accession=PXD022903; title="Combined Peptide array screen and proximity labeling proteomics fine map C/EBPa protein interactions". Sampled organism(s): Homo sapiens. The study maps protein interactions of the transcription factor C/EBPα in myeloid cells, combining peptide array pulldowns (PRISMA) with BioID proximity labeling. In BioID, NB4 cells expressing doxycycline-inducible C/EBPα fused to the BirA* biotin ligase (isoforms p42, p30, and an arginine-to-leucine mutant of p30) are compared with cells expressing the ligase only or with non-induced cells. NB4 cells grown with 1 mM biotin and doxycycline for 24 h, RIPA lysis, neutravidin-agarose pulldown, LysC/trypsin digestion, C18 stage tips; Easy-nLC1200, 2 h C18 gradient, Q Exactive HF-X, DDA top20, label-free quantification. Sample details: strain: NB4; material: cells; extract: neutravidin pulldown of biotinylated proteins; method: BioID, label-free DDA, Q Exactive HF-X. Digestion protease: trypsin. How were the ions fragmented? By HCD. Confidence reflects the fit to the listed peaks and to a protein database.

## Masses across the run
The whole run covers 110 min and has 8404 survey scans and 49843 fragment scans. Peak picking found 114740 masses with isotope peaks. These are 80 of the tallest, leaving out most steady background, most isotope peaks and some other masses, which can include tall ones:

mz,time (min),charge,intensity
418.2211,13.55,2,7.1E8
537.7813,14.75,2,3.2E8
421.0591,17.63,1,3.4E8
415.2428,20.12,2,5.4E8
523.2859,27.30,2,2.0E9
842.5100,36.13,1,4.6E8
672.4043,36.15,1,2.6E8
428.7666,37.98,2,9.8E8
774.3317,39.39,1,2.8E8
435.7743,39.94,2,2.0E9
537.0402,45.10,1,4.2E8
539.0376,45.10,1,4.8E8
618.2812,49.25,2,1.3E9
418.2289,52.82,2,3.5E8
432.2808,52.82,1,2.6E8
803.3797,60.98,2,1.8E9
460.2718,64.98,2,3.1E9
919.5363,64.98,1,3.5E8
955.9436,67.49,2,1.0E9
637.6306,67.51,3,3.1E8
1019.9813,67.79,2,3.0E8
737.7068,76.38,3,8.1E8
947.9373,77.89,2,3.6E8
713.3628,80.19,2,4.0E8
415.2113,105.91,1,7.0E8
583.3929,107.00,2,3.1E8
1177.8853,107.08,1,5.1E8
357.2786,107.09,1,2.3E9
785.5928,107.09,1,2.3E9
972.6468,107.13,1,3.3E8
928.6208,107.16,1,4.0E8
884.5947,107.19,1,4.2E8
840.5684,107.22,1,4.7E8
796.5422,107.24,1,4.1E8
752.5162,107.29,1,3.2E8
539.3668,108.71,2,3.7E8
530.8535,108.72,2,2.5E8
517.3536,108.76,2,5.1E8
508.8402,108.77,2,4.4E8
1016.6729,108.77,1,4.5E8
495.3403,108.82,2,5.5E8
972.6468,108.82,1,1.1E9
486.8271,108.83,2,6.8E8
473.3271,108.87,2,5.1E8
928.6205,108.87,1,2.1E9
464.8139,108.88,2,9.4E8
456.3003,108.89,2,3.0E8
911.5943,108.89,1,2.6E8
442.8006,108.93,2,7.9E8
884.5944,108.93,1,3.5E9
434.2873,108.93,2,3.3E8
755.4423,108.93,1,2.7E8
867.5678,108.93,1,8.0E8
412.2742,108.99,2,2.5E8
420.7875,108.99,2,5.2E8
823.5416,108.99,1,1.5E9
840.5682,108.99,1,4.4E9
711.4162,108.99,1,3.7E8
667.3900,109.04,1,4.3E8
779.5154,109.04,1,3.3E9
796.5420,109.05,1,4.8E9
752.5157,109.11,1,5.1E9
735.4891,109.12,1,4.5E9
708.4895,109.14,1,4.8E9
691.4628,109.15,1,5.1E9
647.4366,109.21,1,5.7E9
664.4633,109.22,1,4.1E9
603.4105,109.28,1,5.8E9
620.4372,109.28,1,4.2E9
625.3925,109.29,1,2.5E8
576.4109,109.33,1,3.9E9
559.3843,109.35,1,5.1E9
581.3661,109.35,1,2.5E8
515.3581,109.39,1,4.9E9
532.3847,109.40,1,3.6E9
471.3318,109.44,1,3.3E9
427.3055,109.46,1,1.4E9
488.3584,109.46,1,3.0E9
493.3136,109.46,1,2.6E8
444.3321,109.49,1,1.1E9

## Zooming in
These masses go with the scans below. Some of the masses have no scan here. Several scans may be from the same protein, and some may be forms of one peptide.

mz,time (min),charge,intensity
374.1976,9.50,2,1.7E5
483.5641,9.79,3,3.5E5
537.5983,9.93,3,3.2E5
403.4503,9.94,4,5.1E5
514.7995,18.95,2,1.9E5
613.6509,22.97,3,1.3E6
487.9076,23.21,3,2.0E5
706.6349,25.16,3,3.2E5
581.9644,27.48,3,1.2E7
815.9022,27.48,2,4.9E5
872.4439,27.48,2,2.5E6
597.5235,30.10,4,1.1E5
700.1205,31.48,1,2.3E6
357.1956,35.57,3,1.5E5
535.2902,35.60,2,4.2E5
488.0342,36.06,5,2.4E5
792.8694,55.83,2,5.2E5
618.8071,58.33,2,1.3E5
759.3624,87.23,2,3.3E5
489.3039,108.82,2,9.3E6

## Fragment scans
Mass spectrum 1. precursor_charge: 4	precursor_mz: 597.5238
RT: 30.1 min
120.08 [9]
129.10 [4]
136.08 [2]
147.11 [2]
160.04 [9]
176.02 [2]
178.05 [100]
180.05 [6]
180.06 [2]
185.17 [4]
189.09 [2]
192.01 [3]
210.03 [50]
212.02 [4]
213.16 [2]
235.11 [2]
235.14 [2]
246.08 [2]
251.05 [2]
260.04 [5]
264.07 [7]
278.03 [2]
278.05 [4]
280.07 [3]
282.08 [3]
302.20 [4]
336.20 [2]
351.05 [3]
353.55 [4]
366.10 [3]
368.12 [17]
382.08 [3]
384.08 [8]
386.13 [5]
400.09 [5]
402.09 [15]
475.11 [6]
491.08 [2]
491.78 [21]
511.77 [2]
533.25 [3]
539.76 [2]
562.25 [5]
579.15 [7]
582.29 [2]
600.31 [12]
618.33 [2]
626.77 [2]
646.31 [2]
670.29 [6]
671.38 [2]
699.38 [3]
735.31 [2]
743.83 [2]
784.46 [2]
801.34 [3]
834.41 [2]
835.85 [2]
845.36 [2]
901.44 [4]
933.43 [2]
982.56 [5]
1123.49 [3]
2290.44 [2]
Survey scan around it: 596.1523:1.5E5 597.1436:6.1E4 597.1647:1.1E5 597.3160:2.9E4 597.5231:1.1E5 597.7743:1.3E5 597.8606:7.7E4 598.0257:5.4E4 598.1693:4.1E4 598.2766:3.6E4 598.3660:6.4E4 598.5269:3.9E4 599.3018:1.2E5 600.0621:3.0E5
Matched peaks: 120.08 = Imm-F | 562.25 = y10^2 | 600.31 = b5 | 618.33 = y5 | 626.77 = y11^2 | 670.29 = y12^2 | 671.38 = a6 | 699.38 = b6 | 735.31 = y13-NH3^2 | 743.83 = y13^2 | 801.34 = y14^2 | 834.41 = y7 | 835.85 = y15-H2O^2 | 901.44 = b8 | 1123.49 = y10
Best match: LRTDNVSDFSESSDSENSNKR [high]
Protein: Probable JmjC domain-containing histone demethylation protein 2C (JMJD1C, Q15652)

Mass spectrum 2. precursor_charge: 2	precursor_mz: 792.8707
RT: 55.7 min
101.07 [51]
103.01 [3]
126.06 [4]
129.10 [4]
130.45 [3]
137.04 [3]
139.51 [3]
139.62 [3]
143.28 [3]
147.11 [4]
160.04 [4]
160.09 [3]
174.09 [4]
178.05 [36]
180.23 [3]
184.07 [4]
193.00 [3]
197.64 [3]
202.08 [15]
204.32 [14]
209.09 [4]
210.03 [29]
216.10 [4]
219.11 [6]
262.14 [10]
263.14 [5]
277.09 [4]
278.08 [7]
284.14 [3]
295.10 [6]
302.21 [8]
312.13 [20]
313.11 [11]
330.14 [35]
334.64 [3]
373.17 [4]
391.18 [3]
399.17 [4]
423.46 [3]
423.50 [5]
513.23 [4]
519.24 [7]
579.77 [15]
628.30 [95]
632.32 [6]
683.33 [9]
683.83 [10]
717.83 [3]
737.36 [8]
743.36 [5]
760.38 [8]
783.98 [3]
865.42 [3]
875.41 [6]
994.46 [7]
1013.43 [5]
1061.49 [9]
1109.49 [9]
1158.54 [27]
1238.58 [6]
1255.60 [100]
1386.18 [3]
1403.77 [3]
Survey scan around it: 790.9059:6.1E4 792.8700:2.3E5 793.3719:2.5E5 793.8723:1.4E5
Matched peaks: 101.07 = Imm-Q | 129.10 = y1-H2O | 147.11 = y1 | 174.09 = a2 | 184.07 = b2-H2O | 202.08 = b2 | 216.10 = internal SQ | 262.14 = y2 | 284.14 = internal PW | 312.13 = b3-H2O | 313.11 = b3-NH3 | 330.14 = b3 | 373.17 = y3-H2O | 391.18 = y3 | 399.17 = internal PWD | 519.24 = y4 | 579.77 = y9^2 | 628.30 = y10^2 | 632.32 = y5 | 683.33 = y11-H2O^2 | 683.83 = y11-H2O^2 iso1 | 737.36 = internal PPWDQI | 743.36 = y6-NH3 | 760.38 = y6 | 875.41 = y7 | 1061.49 = y8 | 1158.54 = y9 | 1238.58 = y10-NH3 | 1255.60 = y10
Best match: NSQPPWDQIQEDK [very high]
Protein: Probable JmjC domain-containing histone demethylation protein 2C (JMJD1C, Q15652)

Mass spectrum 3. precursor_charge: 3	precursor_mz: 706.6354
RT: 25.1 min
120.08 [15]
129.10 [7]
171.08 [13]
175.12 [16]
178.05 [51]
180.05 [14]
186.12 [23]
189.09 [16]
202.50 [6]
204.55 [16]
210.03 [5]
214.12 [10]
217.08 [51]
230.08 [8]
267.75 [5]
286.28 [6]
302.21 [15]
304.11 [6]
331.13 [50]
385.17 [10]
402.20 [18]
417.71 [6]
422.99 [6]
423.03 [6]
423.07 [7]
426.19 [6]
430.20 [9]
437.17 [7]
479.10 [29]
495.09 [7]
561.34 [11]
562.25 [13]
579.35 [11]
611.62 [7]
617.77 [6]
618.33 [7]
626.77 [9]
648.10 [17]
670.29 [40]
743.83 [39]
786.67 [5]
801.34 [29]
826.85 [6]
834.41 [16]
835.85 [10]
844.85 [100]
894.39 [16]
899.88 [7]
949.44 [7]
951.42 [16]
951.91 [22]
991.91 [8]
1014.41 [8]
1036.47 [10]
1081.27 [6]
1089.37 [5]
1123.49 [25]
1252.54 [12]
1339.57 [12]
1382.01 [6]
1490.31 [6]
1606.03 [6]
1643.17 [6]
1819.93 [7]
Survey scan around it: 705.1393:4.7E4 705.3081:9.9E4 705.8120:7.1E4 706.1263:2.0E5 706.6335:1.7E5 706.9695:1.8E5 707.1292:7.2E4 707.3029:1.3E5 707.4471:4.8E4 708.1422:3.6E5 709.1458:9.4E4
Compared with scan 1, the neutral mass is about 269.18 Da lighter. Recurring here: that scan's y5, y7, y10, y10^2, y11^2, y12^2, y13^2 and y14^2. Moved by the same mass: scan 1's b5 to 331.13 (b3 here), b6 to 430.20 (b4 here).
Matched peaks: 120.08 = Imm-F | 175.12 = y1 | 186.12 = internal NV-CO | 189.09 = a2 | 214.12 = internal NV | 217.08 = b2 | 230.08 = internal DN | 304.11 = internal SES | 331.13 = b3 | 402.20 = a4 | 417.71 = y7^2 | 430.20 = b4 | 437.17 = internal SDFS | 562.25 = y10^2 | 617.77 = y11-H2O^2 | 618.33 = y5 | 626.77 = y11^2 | 670.29 = y12^2 | 743.83 = y13^2 | 801.34 = y14^2 | 834.41 = y7 | 835.85 = y15-H2O^2 | 844.85 = y15^2 | 894.39 = y16^2 | 949.44 = y8 | 951.42 = y17^2 | 951.91 = y17^2 iso1 | 1036.47 = y9 | 1123.49 = y10 | 1252.54 = y11 | 1339.57 = y12
Best match: TDNVSDFSESSDSENSNKR [very high]
Protein: Probable JmjC domain-containing histone demethylation protein 2C (JMJD1C, Q15652)

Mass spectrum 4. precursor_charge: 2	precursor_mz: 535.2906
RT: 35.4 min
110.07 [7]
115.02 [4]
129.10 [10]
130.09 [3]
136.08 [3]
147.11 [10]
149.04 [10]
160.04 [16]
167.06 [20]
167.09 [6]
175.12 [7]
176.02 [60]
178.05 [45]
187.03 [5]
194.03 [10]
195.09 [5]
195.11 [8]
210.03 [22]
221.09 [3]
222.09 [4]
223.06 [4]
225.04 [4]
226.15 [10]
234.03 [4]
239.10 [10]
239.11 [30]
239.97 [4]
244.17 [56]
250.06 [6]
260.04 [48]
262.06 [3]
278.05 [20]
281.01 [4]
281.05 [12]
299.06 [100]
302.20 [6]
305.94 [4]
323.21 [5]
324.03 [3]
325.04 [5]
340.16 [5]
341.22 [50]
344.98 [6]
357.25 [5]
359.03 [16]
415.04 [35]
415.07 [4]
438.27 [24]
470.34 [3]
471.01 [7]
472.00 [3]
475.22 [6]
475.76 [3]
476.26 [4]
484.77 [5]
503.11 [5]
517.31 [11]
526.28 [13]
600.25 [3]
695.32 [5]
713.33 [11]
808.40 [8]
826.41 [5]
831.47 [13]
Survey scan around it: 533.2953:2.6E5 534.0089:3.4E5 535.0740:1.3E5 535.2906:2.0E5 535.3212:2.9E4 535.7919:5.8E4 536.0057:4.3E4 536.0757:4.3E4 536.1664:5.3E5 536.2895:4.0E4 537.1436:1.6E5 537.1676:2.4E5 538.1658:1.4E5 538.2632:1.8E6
Matched peaks: 110.07 = Imm-H | 129.10 = y1-H2O | 130.09 = y1-NH3 | 147.11 = y1 | 226.15 = y2-H2O | 239.11 = b2 | 244.17 = y2 | 340.16 = b3 | 357.25 = y3 | 470.34 = y4 | 475.22 = internal TMEL | 475.76 = y8-H2O^2 | 476.26 = y8-H2O^2 iso1 | 484.77 = y8^2 | 526.28 = precursor-H2O^2 | 600.25 = b5 | 695.32 = b6-H2O | 713.33 = b6 | 808.40 = b7-H2O | 826.41 = b7 | 831.47 = y7
Best match: THTMELLPK [very high]
Protein: Probable JmjC domain-containing histone demethylation protein 2C (JMJD1C, Q15652)

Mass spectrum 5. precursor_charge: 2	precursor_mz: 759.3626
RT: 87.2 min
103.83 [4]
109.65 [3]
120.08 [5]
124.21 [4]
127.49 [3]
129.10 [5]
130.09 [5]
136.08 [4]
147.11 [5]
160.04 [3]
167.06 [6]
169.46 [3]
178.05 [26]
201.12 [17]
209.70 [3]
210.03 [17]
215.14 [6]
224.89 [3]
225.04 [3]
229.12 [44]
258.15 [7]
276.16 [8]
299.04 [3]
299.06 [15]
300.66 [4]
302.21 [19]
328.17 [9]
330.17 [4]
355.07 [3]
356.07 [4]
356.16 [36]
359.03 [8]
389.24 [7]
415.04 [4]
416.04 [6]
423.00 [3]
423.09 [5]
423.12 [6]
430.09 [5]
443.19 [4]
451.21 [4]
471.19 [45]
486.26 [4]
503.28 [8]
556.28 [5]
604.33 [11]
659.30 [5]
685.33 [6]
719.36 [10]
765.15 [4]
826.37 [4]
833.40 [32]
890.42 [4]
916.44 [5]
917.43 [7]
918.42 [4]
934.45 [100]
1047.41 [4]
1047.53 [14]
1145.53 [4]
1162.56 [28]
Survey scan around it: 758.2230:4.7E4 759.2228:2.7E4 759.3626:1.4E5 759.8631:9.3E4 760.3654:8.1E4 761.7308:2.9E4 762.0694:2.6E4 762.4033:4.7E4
Matched peaks: 129.10 = y1-H2O | 130.09 = y1-NH3 | 147.11 = y1 | 201.12 = internal ID-CO | 215.14 = internal IT | 229.12 = internal ID | 258.15 = y2-H2O | 276.16 = y2 | 328.17 = a3 | 330.17 = internal DIT | 356.16 = b3 | 389.24 = y3 | 443.19 = a4 | 471.19 = b4 | 486.26 = y4-NH3 | 503.28 = y4 | 604.33 = y5 | 685.33 = b6 | 719.36 = y6 | 833.40 = y7 | 916.44 = y8-H2O | 917.43 = y8-NH3 | 934.45 = y8 | 1047.53 = y9 | 1145.53 = y10-NH3 | 1162.56 = y10
Best match: C[Pyro-carbamidomethyl]VIDITNDTNLEK [moderate]
Protein: Probable JmjC domain-containing histone demethylation protein 2C (JMJD1C, Q15652), if the peptide is right

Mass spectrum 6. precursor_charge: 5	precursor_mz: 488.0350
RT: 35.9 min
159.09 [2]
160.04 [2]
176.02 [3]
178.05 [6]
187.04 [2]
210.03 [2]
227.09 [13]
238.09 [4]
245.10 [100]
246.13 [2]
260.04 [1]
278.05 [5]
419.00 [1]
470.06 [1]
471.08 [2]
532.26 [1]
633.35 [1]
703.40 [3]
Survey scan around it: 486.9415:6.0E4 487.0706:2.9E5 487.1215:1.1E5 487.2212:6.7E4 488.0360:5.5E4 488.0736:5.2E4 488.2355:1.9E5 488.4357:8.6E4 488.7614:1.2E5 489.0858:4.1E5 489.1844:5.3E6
Matched peaks: 159.09 = Imm-W
Best match: NSQPPWDQIQEDKKHEEAEK [low]
Protein: Probable JmjC domain-containing histone demethylation protein 2C (JMJD1C, Q15652), if the peptide is right

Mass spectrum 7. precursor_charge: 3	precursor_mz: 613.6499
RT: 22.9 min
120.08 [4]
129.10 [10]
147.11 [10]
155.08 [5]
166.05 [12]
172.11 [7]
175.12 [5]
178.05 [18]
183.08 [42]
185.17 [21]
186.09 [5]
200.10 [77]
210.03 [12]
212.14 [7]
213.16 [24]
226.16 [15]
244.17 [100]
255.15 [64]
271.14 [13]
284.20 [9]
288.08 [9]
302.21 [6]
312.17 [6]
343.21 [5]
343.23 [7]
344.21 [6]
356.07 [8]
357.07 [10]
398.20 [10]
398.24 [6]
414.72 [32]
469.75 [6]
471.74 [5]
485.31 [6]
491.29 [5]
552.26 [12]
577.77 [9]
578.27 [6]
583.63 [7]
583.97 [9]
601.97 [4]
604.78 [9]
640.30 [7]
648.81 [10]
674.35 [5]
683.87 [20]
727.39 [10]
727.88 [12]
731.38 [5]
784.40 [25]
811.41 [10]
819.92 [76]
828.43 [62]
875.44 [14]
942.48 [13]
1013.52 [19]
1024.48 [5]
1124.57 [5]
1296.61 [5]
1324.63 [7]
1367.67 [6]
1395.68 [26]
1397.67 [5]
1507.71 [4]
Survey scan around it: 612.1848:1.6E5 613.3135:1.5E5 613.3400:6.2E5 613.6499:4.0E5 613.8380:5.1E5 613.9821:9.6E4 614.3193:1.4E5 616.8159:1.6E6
Matched peaks: 129.10 = y1-H2O | 147.11 = y1 | 172.11 = a2 | 183.08 = b2-NH3 | 186.09 = internal AN | 200.10 = b2 | 226.16 = y2-H2O | 244.17 = y2 | 271.14 = b3 | 343.23 = y3 | 485.31 = y5 | 604.78 = b12-NH3^2 | 683.87 = y13^2 | 727.39 = y14^2 | 727.88 = y14^2 iso1 | 784.40 = y15^2 | 811.41 = y16-NH3^2 | 819.92 = y16^2
Best match: AQANSPRPAMNSQAAVPK at M+1 [high]
Protein: Probable JmjC domain-containing histone demethylation protein 2C (JMJD1C, Q15652)

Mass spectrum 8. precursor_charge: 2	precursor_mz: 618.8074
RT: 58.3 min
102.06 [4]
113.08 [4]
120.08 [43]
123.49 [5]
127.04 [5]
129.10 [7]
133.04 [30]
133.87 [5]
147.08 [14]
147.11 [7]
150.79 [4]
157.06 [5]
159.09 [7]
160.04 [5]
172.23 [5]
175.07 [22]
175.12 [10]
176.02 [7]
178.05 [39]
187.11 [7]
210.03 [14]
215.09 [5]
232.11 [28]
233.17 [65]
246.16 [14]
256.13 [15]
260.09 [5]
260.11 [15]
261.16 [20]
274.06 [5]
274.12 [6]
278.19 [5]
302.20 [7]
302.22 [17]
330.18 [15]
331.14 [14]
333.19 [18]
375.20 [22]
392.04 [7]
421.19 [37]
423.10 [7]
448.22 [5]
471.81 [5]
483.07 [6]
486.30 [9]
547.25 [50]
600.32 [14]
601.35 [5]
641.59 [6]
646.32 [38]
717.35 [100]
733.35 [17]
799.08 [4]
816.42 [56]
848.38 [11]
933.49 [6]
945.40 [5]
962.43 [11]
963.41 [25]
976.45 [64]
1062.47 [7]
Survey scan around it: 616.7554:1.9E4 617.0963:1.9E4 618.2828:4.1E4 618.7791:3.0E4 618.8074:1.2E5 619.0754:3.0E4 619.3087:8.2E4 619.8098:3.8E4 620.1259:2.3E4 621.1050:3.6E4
Matched peaks: 102.06 = Imm-E | 120.08 = Imm-F | 133.04 = Imm-C(cam) | 175.12 = y1 | 232.11 = internal C[Carbamidomethyl]V-CO | 233.17 = a2 | 246.16 = y2 | 260.11 = internal C[Carbamidomethyl]V | 261.16 = b2 | 274.12 = internal LC[Carbamidomethyl] | 331.14 = internal C[Carbamidomethyl]VA | 375.20 = y3 | 421.19 = b3 | 547.25 = y5 | 646.32 = y6 | 717.35 = y7 | 816.42 = y8 | 976.45 = y9
Best match: FLC[Carbamidomethyl]VAVGDEAR [very high]
Protein: Probable JmjC domain-containing histone demethylation protein 2C (JMJD1C, Q15652)

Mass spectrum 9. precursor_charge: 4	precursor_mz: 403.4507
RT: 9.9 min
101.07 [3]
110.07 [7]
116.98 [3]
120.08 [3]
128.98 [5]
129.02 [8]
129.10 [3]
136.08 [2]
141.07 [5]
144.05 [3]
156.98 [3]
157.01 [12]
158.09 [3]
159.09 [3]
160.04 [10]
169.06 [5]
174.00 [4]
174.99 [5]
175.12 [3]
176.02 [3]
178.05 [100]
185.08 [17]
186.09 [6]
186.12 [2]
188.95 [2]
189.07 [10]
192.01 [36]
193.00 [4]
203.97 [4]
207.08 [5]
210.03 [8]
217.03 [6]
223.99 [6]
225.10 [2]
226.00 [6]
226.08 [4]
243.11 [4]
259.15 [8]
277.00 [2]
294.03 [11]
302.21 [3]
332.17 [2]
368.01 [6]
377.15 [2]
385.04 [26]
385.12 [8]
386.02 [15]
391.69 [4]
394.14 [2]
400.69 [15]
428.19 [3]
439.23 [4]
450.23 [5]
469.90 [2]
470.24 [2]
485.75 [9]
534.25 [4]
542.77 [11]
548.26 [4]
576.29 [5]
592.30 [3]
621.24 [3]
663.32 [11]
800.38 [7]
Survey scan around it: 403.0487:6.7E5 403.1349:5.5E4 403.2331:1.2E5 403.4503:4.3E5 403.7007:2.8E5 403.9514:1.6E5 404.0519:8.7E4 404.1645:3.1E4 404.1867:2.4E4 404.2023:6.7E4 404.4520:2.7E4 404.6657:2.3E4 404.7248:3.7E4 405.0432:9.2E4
Matched peaks: 101.07 = Imm-Q | 110.07 = Imm-H | 136.08 = Imm-Y | 158.09 = a2 | 169.06 = b2-NH3 | 175.12 = y1 | 186.09 = b2 | 332.17 = y5^2 | 391.69 = y6-H2O^2 | 400.69 = y6^2 | 428.19 = b4 | 439.23 = y3 | 450.23 = y7^2 | 485.75 = y8^2 | 534.25 = y9-NH3^2 | 542.77 = y9^2 | 576.29 = y4 | 592.30 = y10^2 | 663.32 = y5 | 800.38 = y6
Best match: ANQNVNAVHSHYTR [very high]
Protein: Probable JmjC domain-containing histone demethylation protein 2C (JMJD1C, Q15652)

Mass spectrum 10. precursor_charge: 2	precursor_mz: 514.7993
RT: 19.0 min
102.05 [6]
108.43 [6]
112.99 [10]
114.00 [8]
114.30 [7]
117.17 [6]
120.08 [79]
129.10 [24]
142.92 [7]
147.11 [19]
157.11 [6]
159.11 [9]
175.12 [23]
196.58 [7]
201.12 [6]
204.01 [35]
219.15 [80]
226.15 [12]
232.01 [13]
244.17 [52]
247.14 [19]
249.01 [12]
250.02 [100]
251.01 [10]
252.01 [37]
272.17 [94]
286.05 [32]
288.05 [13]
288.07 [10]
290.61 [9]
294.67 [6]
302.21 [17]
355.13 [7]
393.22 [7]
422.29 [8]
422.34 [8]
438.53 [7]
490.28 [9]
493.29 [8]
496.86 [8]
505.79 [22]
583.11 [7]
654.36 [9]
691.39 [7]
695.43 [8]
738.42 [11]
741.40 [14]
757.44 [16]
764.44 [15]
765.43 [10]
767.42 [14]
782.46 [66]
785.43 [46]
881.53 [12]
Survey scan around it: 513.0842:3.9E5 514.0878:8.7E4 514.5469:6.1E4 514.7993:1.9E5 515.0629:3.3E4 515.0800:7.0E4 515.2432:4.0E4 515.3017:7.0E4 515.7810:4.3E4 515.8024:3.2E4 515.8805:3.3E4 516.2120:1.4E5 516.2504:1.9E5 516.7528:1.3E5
Matched peaks: 120.08 = Imm-F | 129.10 = y1-H2O | 147.11 = y1 | 219.15 = a2 | 226.15 = y2-H2O | 244.17 = y2 | 247.14 = b2 | 393.22 = b7^2 | 490.28 = b4 | 505.79 = precursor-H2O^2 | 695.43 = y6 | 757.44 = a7 | 764.44 = y7-H2O | 765.43 = y7-NH3 | 767.42 = b7-H2O | 782.46 = y7 | 785.43 = b7 | 881.53 = y8
Best match: FVSRPPTPK [very high]
Protein: Probable JmjC domain-containing histone demethylation protein 2C (JMJD1C, Q15652)

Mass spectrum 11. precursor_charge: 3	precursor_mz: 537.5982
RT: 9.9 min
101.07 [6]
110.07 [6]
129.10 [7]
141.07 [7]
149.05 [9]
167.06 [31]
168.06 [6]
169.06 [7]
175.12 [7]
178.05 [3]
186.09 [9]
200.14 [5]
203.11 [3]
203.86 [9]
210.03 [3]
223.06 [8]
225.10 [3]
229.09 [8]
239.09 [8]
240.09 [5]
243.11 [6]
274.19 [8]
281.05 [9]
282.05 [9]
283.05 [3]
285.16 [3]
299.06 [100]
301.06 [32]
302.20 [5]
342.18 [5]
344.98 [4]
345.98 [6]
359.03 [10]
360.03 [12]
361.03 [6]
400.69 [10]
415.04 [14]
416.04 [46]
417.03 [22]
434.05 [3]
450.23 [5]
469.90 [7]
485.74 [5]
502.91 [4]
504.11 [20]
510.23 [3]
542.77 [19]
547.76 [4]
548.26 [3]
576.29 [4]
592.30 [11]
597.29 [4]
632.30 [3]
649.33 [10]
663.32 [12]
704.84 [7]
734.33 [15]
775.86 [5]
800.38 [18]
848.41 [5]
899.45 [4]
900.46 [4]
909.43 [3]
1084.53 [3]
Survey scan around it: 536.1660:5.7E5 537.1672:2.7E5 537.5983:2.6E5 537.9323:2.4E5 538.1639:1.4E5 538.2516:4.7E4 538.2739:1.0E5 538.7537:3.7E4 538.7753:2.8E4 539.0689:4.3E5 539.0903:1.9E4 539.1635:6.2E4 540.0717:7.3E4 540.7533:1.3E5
The same neutral mass as scan 9, at another charge and at about the same time. The peaks in common include scan 9's y4, y5, y6, y6^2, y7^2, y8^2, y9^2 and y10^2.
Matched peaks: 101.07 = Imm-Q | 110.07 = Imm-H | 169.06 = b2-NH3 | 175.12 = y1 | 186.09 = b2 | 285.16 = internal VNA | 342.18 = internal QNV | 400.69 = y6^2 | 450.23 = y7^2 | 485.74 = y8^2 | 510.23 = b5-NH3 | 542.77 = y9^2 | 576.29 = y4 | 592.30 = y10^2 | 649.33 = y11^2 | 663.32 = y5 | 704.84 = y12-NH3^2 | 800.38 = y6 | 899.45 = y7 | 900.46 = y7 iso1 | 1084.53 = y9
Best match: ANQNVNAVHSHYTR [very high]
Protein: Probable JmjC domain-containing histone demethylation protein 2C (JMJD1C, Q15652)

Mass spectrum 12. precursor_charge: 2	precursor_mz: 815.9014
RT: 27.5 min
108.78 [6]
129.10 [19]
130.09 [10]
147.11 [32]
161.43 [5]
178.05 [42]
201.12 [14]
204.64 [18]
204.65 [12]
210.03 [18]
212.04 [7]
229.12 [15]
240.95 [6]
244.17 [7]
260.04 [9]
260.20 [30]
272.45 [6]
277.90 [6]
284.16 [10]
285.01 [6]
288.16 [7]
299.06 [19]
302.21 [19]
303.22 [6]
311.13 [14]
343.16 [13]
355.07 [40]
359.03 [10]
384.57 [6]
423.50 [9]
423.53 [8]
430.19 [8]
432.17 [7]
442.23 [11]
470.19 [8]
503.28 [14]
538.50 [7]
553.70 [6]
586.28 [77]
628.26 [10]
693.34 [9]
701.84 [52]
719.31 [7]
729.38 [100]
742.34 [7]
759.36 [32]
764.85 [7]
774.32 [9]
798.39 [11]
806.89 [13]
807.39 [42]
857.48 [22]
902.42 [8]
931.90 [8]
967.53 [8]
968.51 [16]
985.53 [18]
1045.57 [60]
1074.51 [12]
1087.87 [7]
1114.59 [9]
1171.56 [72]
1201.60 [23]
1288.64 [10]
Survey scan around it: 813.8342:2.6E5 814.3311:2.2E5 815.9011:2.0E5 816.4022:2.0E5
Matched peaks: 129.10 = y1-H2O | 130.09 = y1-NH3 | 147.11 = y1 | 201.12 = a2 | 229.12 = b2 | 260.20 = y2 | 343.16 = b3 | 430.19 = b4 | 432.17 = internal SSEQ | 503.28 = y4 | 628.26 = b6-H2O | 693.34 = y12-NH3^2 | 701.84 = y12^2 | 729.38 = y6 | 759.36 = y13^2 | 774.32 = b7 | 806.89 = precursor-H2O^2 | 807.39 = precursor-NH3^2 | 857.48 = y7 | 902.42 = b8 | 967.53 = y8-H2O | 968.51 = y8-NH3 | 985.53 = y8 | 1114.59 = y9 | 1201.60 = y10 | 1288.64 = y11
Best match: IDNSSEQKPENELK [very high]
Protein: Probable JmjC domain-containing histone demethylation protein 2C (JMJD1C, Q15652)

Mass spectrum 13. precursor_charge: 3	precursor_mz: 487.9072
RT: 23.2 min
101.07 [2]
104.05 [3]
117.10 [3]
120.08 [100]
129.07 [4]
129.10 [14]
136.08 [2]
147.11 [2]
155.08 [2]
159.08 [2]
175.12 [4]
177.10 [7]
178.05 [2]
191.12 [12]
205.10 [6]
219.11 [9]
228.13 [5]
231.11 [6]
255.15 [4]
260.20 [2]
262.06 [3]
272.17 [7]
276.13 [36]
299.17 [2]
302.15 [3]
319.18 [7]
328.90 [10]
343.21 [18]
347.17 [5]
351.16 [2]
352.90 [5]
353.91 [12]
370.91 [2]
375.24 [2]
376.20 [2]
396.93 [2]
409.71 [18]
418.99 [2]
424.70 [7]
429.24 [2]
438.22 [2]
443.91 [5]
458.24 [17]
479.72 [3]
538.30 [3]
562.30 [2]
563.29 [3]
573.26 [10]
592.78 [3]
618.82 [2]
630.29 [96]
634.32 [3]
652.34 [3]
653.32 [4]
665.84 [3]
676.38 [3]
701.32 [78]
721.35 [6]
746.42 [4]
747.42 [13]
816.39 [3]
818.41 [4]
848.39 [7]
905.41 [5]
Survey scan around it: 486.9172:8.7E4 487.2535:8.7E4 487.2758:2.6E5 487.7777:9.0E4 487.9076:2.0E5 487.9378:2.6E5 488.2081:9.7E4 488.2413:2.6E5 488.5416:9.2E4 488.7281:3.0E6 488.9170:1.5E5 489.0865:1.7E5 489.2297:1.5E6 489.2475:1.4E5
Matched peaks: 104.05 = Imm-M | 136.08 = Imm-Y | 175.12 = y1 | 375.24 = y3 | 538.30 = y4 | 592.78 = y9-H2O^2 | 653.32 = y5 | 665.84 = y10^2 | 816.39 = y6
Best match: MKEEKYDYISR [high]
Protein: Probable JmjC domain-containing histone demethylation protein 2C (JMJD1C, Q15652)

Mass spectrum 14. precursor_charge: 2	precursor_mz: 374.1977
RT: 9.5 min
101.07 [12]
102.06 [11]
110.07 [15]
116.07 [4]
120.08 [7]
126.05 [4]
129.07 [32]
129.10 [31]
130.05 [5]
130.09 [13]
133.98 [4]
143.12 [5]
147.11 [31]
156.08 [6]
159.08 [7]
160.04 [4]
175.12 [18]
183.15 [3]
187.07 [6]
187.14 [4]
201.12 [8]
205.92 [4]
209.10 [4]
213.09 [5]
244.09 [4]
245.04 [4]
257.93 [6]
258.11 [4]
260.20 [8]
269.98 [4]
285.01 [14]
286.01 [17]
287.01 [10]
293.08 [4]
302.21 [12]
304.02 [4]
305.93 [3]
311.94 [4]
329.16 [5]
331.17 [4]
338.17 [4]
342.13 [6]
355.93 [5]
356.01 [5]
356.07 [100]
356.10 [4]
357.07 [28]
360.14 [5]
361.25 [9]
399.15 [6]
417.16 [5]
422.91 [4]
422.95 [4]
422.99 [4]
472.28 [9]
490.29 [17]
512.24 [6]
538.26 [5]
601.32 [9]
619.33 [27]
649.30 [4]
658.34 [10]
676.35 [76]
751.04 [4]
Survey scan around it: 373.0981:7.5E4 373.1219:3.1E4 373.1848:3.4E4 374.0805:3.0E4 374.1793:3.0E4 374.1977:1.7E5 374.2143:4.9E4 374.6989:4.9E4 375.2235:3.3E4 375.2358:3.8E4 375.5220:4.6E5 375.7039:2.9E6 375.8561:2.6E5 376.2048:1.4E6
Matched peaks: 101.07 = a2 | 102.06 = Imm-E | 129.07 = b2 | 129.10 = y1-H2O | 130.09 = y1-NH3 | 147.11 = y1 | 258.11 = b3 | 260.20 = y2 | 342.13 = internal EET-H2O | 360.14 = internal EET | 361.25 = y3 | 417.16 = internal GEET | 472.28 = y4-H2O | 490.29 = y4 | 601.32 = y5-H2O | 619.33 = y5 | 658.34 = y6-H2O | 676.35 = y6
Best match: AGEETLK [very high]
Protein: Probable JmjC domain-containing histone demethylation protein 2C (JMJD1C, Q15652)

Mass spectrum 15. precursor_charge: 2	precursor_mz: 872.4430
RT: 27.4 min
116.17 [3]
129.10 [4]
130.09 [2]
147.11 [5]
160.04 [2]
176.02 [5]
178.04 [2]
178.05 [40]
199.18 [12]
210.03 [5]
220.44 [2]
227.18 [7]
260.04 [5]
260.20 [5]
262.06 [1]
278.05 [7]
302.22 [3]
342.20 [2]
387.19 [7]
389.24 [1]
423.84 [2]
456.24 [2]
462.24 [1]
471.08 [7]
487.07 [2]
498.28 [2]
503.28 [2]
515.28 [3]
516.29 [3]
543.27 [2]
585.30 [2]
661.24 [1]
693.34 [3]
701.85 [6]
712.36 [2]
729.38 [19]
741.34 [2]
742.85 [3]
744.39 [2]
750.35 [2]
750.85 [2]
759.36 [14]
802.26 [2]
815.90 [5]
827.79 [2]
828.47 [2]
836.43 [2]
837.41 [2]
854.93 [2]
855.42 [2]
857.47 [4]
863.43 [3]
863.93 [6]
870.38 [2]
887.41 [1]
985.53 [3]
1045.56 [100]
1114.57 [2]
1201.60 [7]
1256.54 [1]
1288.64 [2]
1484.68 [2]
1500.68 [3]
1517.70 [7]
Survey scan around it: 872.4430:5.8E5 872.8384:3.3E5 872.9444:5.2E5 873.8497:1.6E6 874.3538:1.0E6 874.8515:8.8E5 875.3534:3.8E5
Against scan 12, the neutral mass is about 113.08 Da heavier. The two peak together, so the shorter may have broken off the longer in the ion source. The peaks in common include that scan's y4, y6, y7, y8, y9, y10, y11 and y12^2. Moved by the same mass, divided by the ion's charge: that scan's b2 to 342.20 (b3 here), b3 to 456.24 (b4 here), b4 to 543.27 (b5 here), b7 to 887.41 (b8 here), y13^2 to 815.90 (y14^2 here).
Matched peaks: 129.10 = y1-H2O | 130.09 = y1-NH3 | 147.11 = y1 | 199.18 = a2 | 227.18 = b2 | 260.20 = y2 | 342.20 = b3 | 389.24 = y3 | 456.24 = b4 | 503.28 = y4 | 515.28 = a5 | 543.27 = b5 | 693.34 = y12-NH3^2 | 701.85 = y12^2 | 712.36 = y6-NH3 | 729.38 = y6 | 741.34 = b7-H2O | 742.85 = b13^2 | 750.35 = y13-H2O^2 | 750.85 = y13-NH3^2 | 759.36 = b7 | 815.90 = y14^2 | 857.47 = y7 | 863.43 = precursor-H2O^2 | 863.93 = precursor-NH3^2 | 870.38 = b8-NH3 | 887.41 = b8 | 985.53 = y8 | 1114.57 = y9 | 1201.60 = y10 | 1288.64 = y11 | 1484.68 = b13 | 1500.68 = y13-NH3 | 1517.70 = y13
Best match: IIDNSSEQKPENELK [very high]
Protein: Probable JmjC domain-containing histone demethylation protein 2C (JMJD1C, Q15652)

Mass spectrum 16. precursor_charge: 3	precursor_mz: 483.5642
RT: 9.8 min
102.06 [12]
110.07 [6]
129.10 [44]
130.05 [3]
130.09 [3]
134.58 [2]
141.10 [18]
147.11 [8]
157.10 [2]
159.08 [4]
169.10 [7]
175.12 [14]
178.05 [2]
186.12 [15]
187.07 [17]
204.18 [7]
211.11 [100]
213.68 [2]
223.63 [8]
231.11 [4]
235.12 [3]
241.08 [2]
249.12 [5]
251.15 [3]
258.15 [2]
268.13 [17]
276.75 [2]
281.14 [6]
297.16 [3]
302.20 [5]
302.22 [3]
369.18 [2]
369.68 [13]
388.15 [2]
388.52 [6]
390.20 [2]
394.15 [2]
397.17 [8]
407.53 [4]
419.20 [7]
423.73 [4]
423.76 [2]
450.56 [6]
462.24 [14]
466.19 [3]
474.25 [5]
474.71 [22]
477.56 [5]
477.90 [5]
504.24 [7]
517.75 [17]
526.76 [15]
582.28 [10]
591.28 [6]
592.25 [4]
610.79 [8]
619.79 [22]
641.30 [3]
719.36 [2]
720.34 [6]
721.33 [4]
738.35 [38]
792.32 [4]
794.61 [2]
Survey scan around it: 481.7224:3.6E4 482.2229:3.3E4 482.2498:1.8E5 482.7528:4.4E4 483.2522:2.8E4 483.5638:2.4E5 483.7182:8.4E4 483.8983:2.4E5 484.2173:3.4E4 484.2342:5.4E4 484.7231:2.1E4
Matched peaks: 102.06 = Imm-E | 110.07 = Imm-H | 129.10 = y1-H2O | 130.09 = y1-NH3 | 147.11 = y1 | 159.08 = internal GE-CO | 186.12 = internal GK | 187.07 = internal GE | 211.11 = b2 | 235.12 = internal PH | 258.15 = y2-H2O | 268.13 = b3 | 369.18 = a4 | 369.68 = y6^2 | 390.20 = y3 | 397.17 = b4 | 462.24 = y8^2 | 477.56 = precursor-H2O^3 | 477.90 = precursor-H2O^3 iso1 | 504.24 = y4 | 517.75 = y9-H2O^2 | 526.76 = y9^2 | 582.28 = y10-H2O^2 | 591.28 = y10^2 | 592.25 = internal PHNNE | 610.79 = y11-H2O^2 | 619.79 = y11^2 | 641.30 = y5 | 720.34 = y6-H2O | 721.33 = y6-NH3 | 738.35 = y6
Best match: IN[Ammonia-loss]GEEGKPHNNEK [moderate]
Protein: Probable JmjC domain-containing histone demethylation protein 2C (JMJD1C, Q15652), if the peptide is right

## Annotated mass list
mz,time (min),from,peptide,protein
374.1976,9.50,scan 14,AGEETLK,JMJD1C
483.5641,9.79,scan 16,IN[Ammonia-loss]GEEGKPHNNEK (uncertain),"JMJD1C, if the peptide is right"
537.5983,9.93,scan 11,ANQNVNAVHSHYTR,JMJD1C
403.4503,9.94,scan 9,ANQNVNAVHSHYTR,JMJD1C
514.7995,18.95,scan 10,FVSRPPTPK,JMJD1C
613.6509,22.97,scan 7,AQANSPRPAMNSQAAVPK at M+1,JMJD1C
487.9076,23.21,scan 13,MKEEKYDYISR,JMJD1C
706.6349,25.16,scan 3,TDNVSDFSESSDSENSNKR,JMJD1C
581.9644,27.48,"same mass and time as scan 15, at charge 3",IIDNSSEQKPENELK,JMJD1C
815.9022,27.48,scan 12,IDNSSEQKPENELK,JMJD1C
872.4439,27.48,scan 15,IIDNSSEQKPENELK,JMJD1C
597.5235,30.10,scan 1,LRTDNVSDFSESSDSENSNKR,JMJD1C
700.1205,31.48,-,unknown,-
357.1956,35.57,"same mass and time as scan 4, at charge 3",THTMELLPK,JMJD1C
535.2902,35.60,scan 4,THTMELLPK,JMJD1C
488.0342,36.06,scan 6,NSQPPWDQIQEDKKHEEAEK (uncertain),"JMJD1C, if the peptide is right"
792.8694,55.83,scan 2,NSQPPWDQIQEDK,JMJD1C
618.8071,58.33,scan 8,FLC[Carbamidomethyl]VAVGDEAR,JMJD1C
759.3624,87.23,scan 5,C[Pyro-carbamidomethyl]VIDITNDTNLEK (uncertain),"JMJD1C, if the peptide is right"
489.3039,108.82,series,"probably an ethoxylated polymer, in a series with steps of C2H4O",-

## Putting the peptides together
- Scans 1, 2, 3, 4, 7, 8, 9, 10, 11, 12, 13, 14 and 15: 12 peptides of Probable JmjC domain-containing histone demethylation protein 2C (JMJD1C, Q15652). These scans cover residues 14-24, 266-297, 327-337, 367-402, 422-441, 488-496 and 499-507 of its 2540 residues. Scans 5, 6 and 16 may belong here too.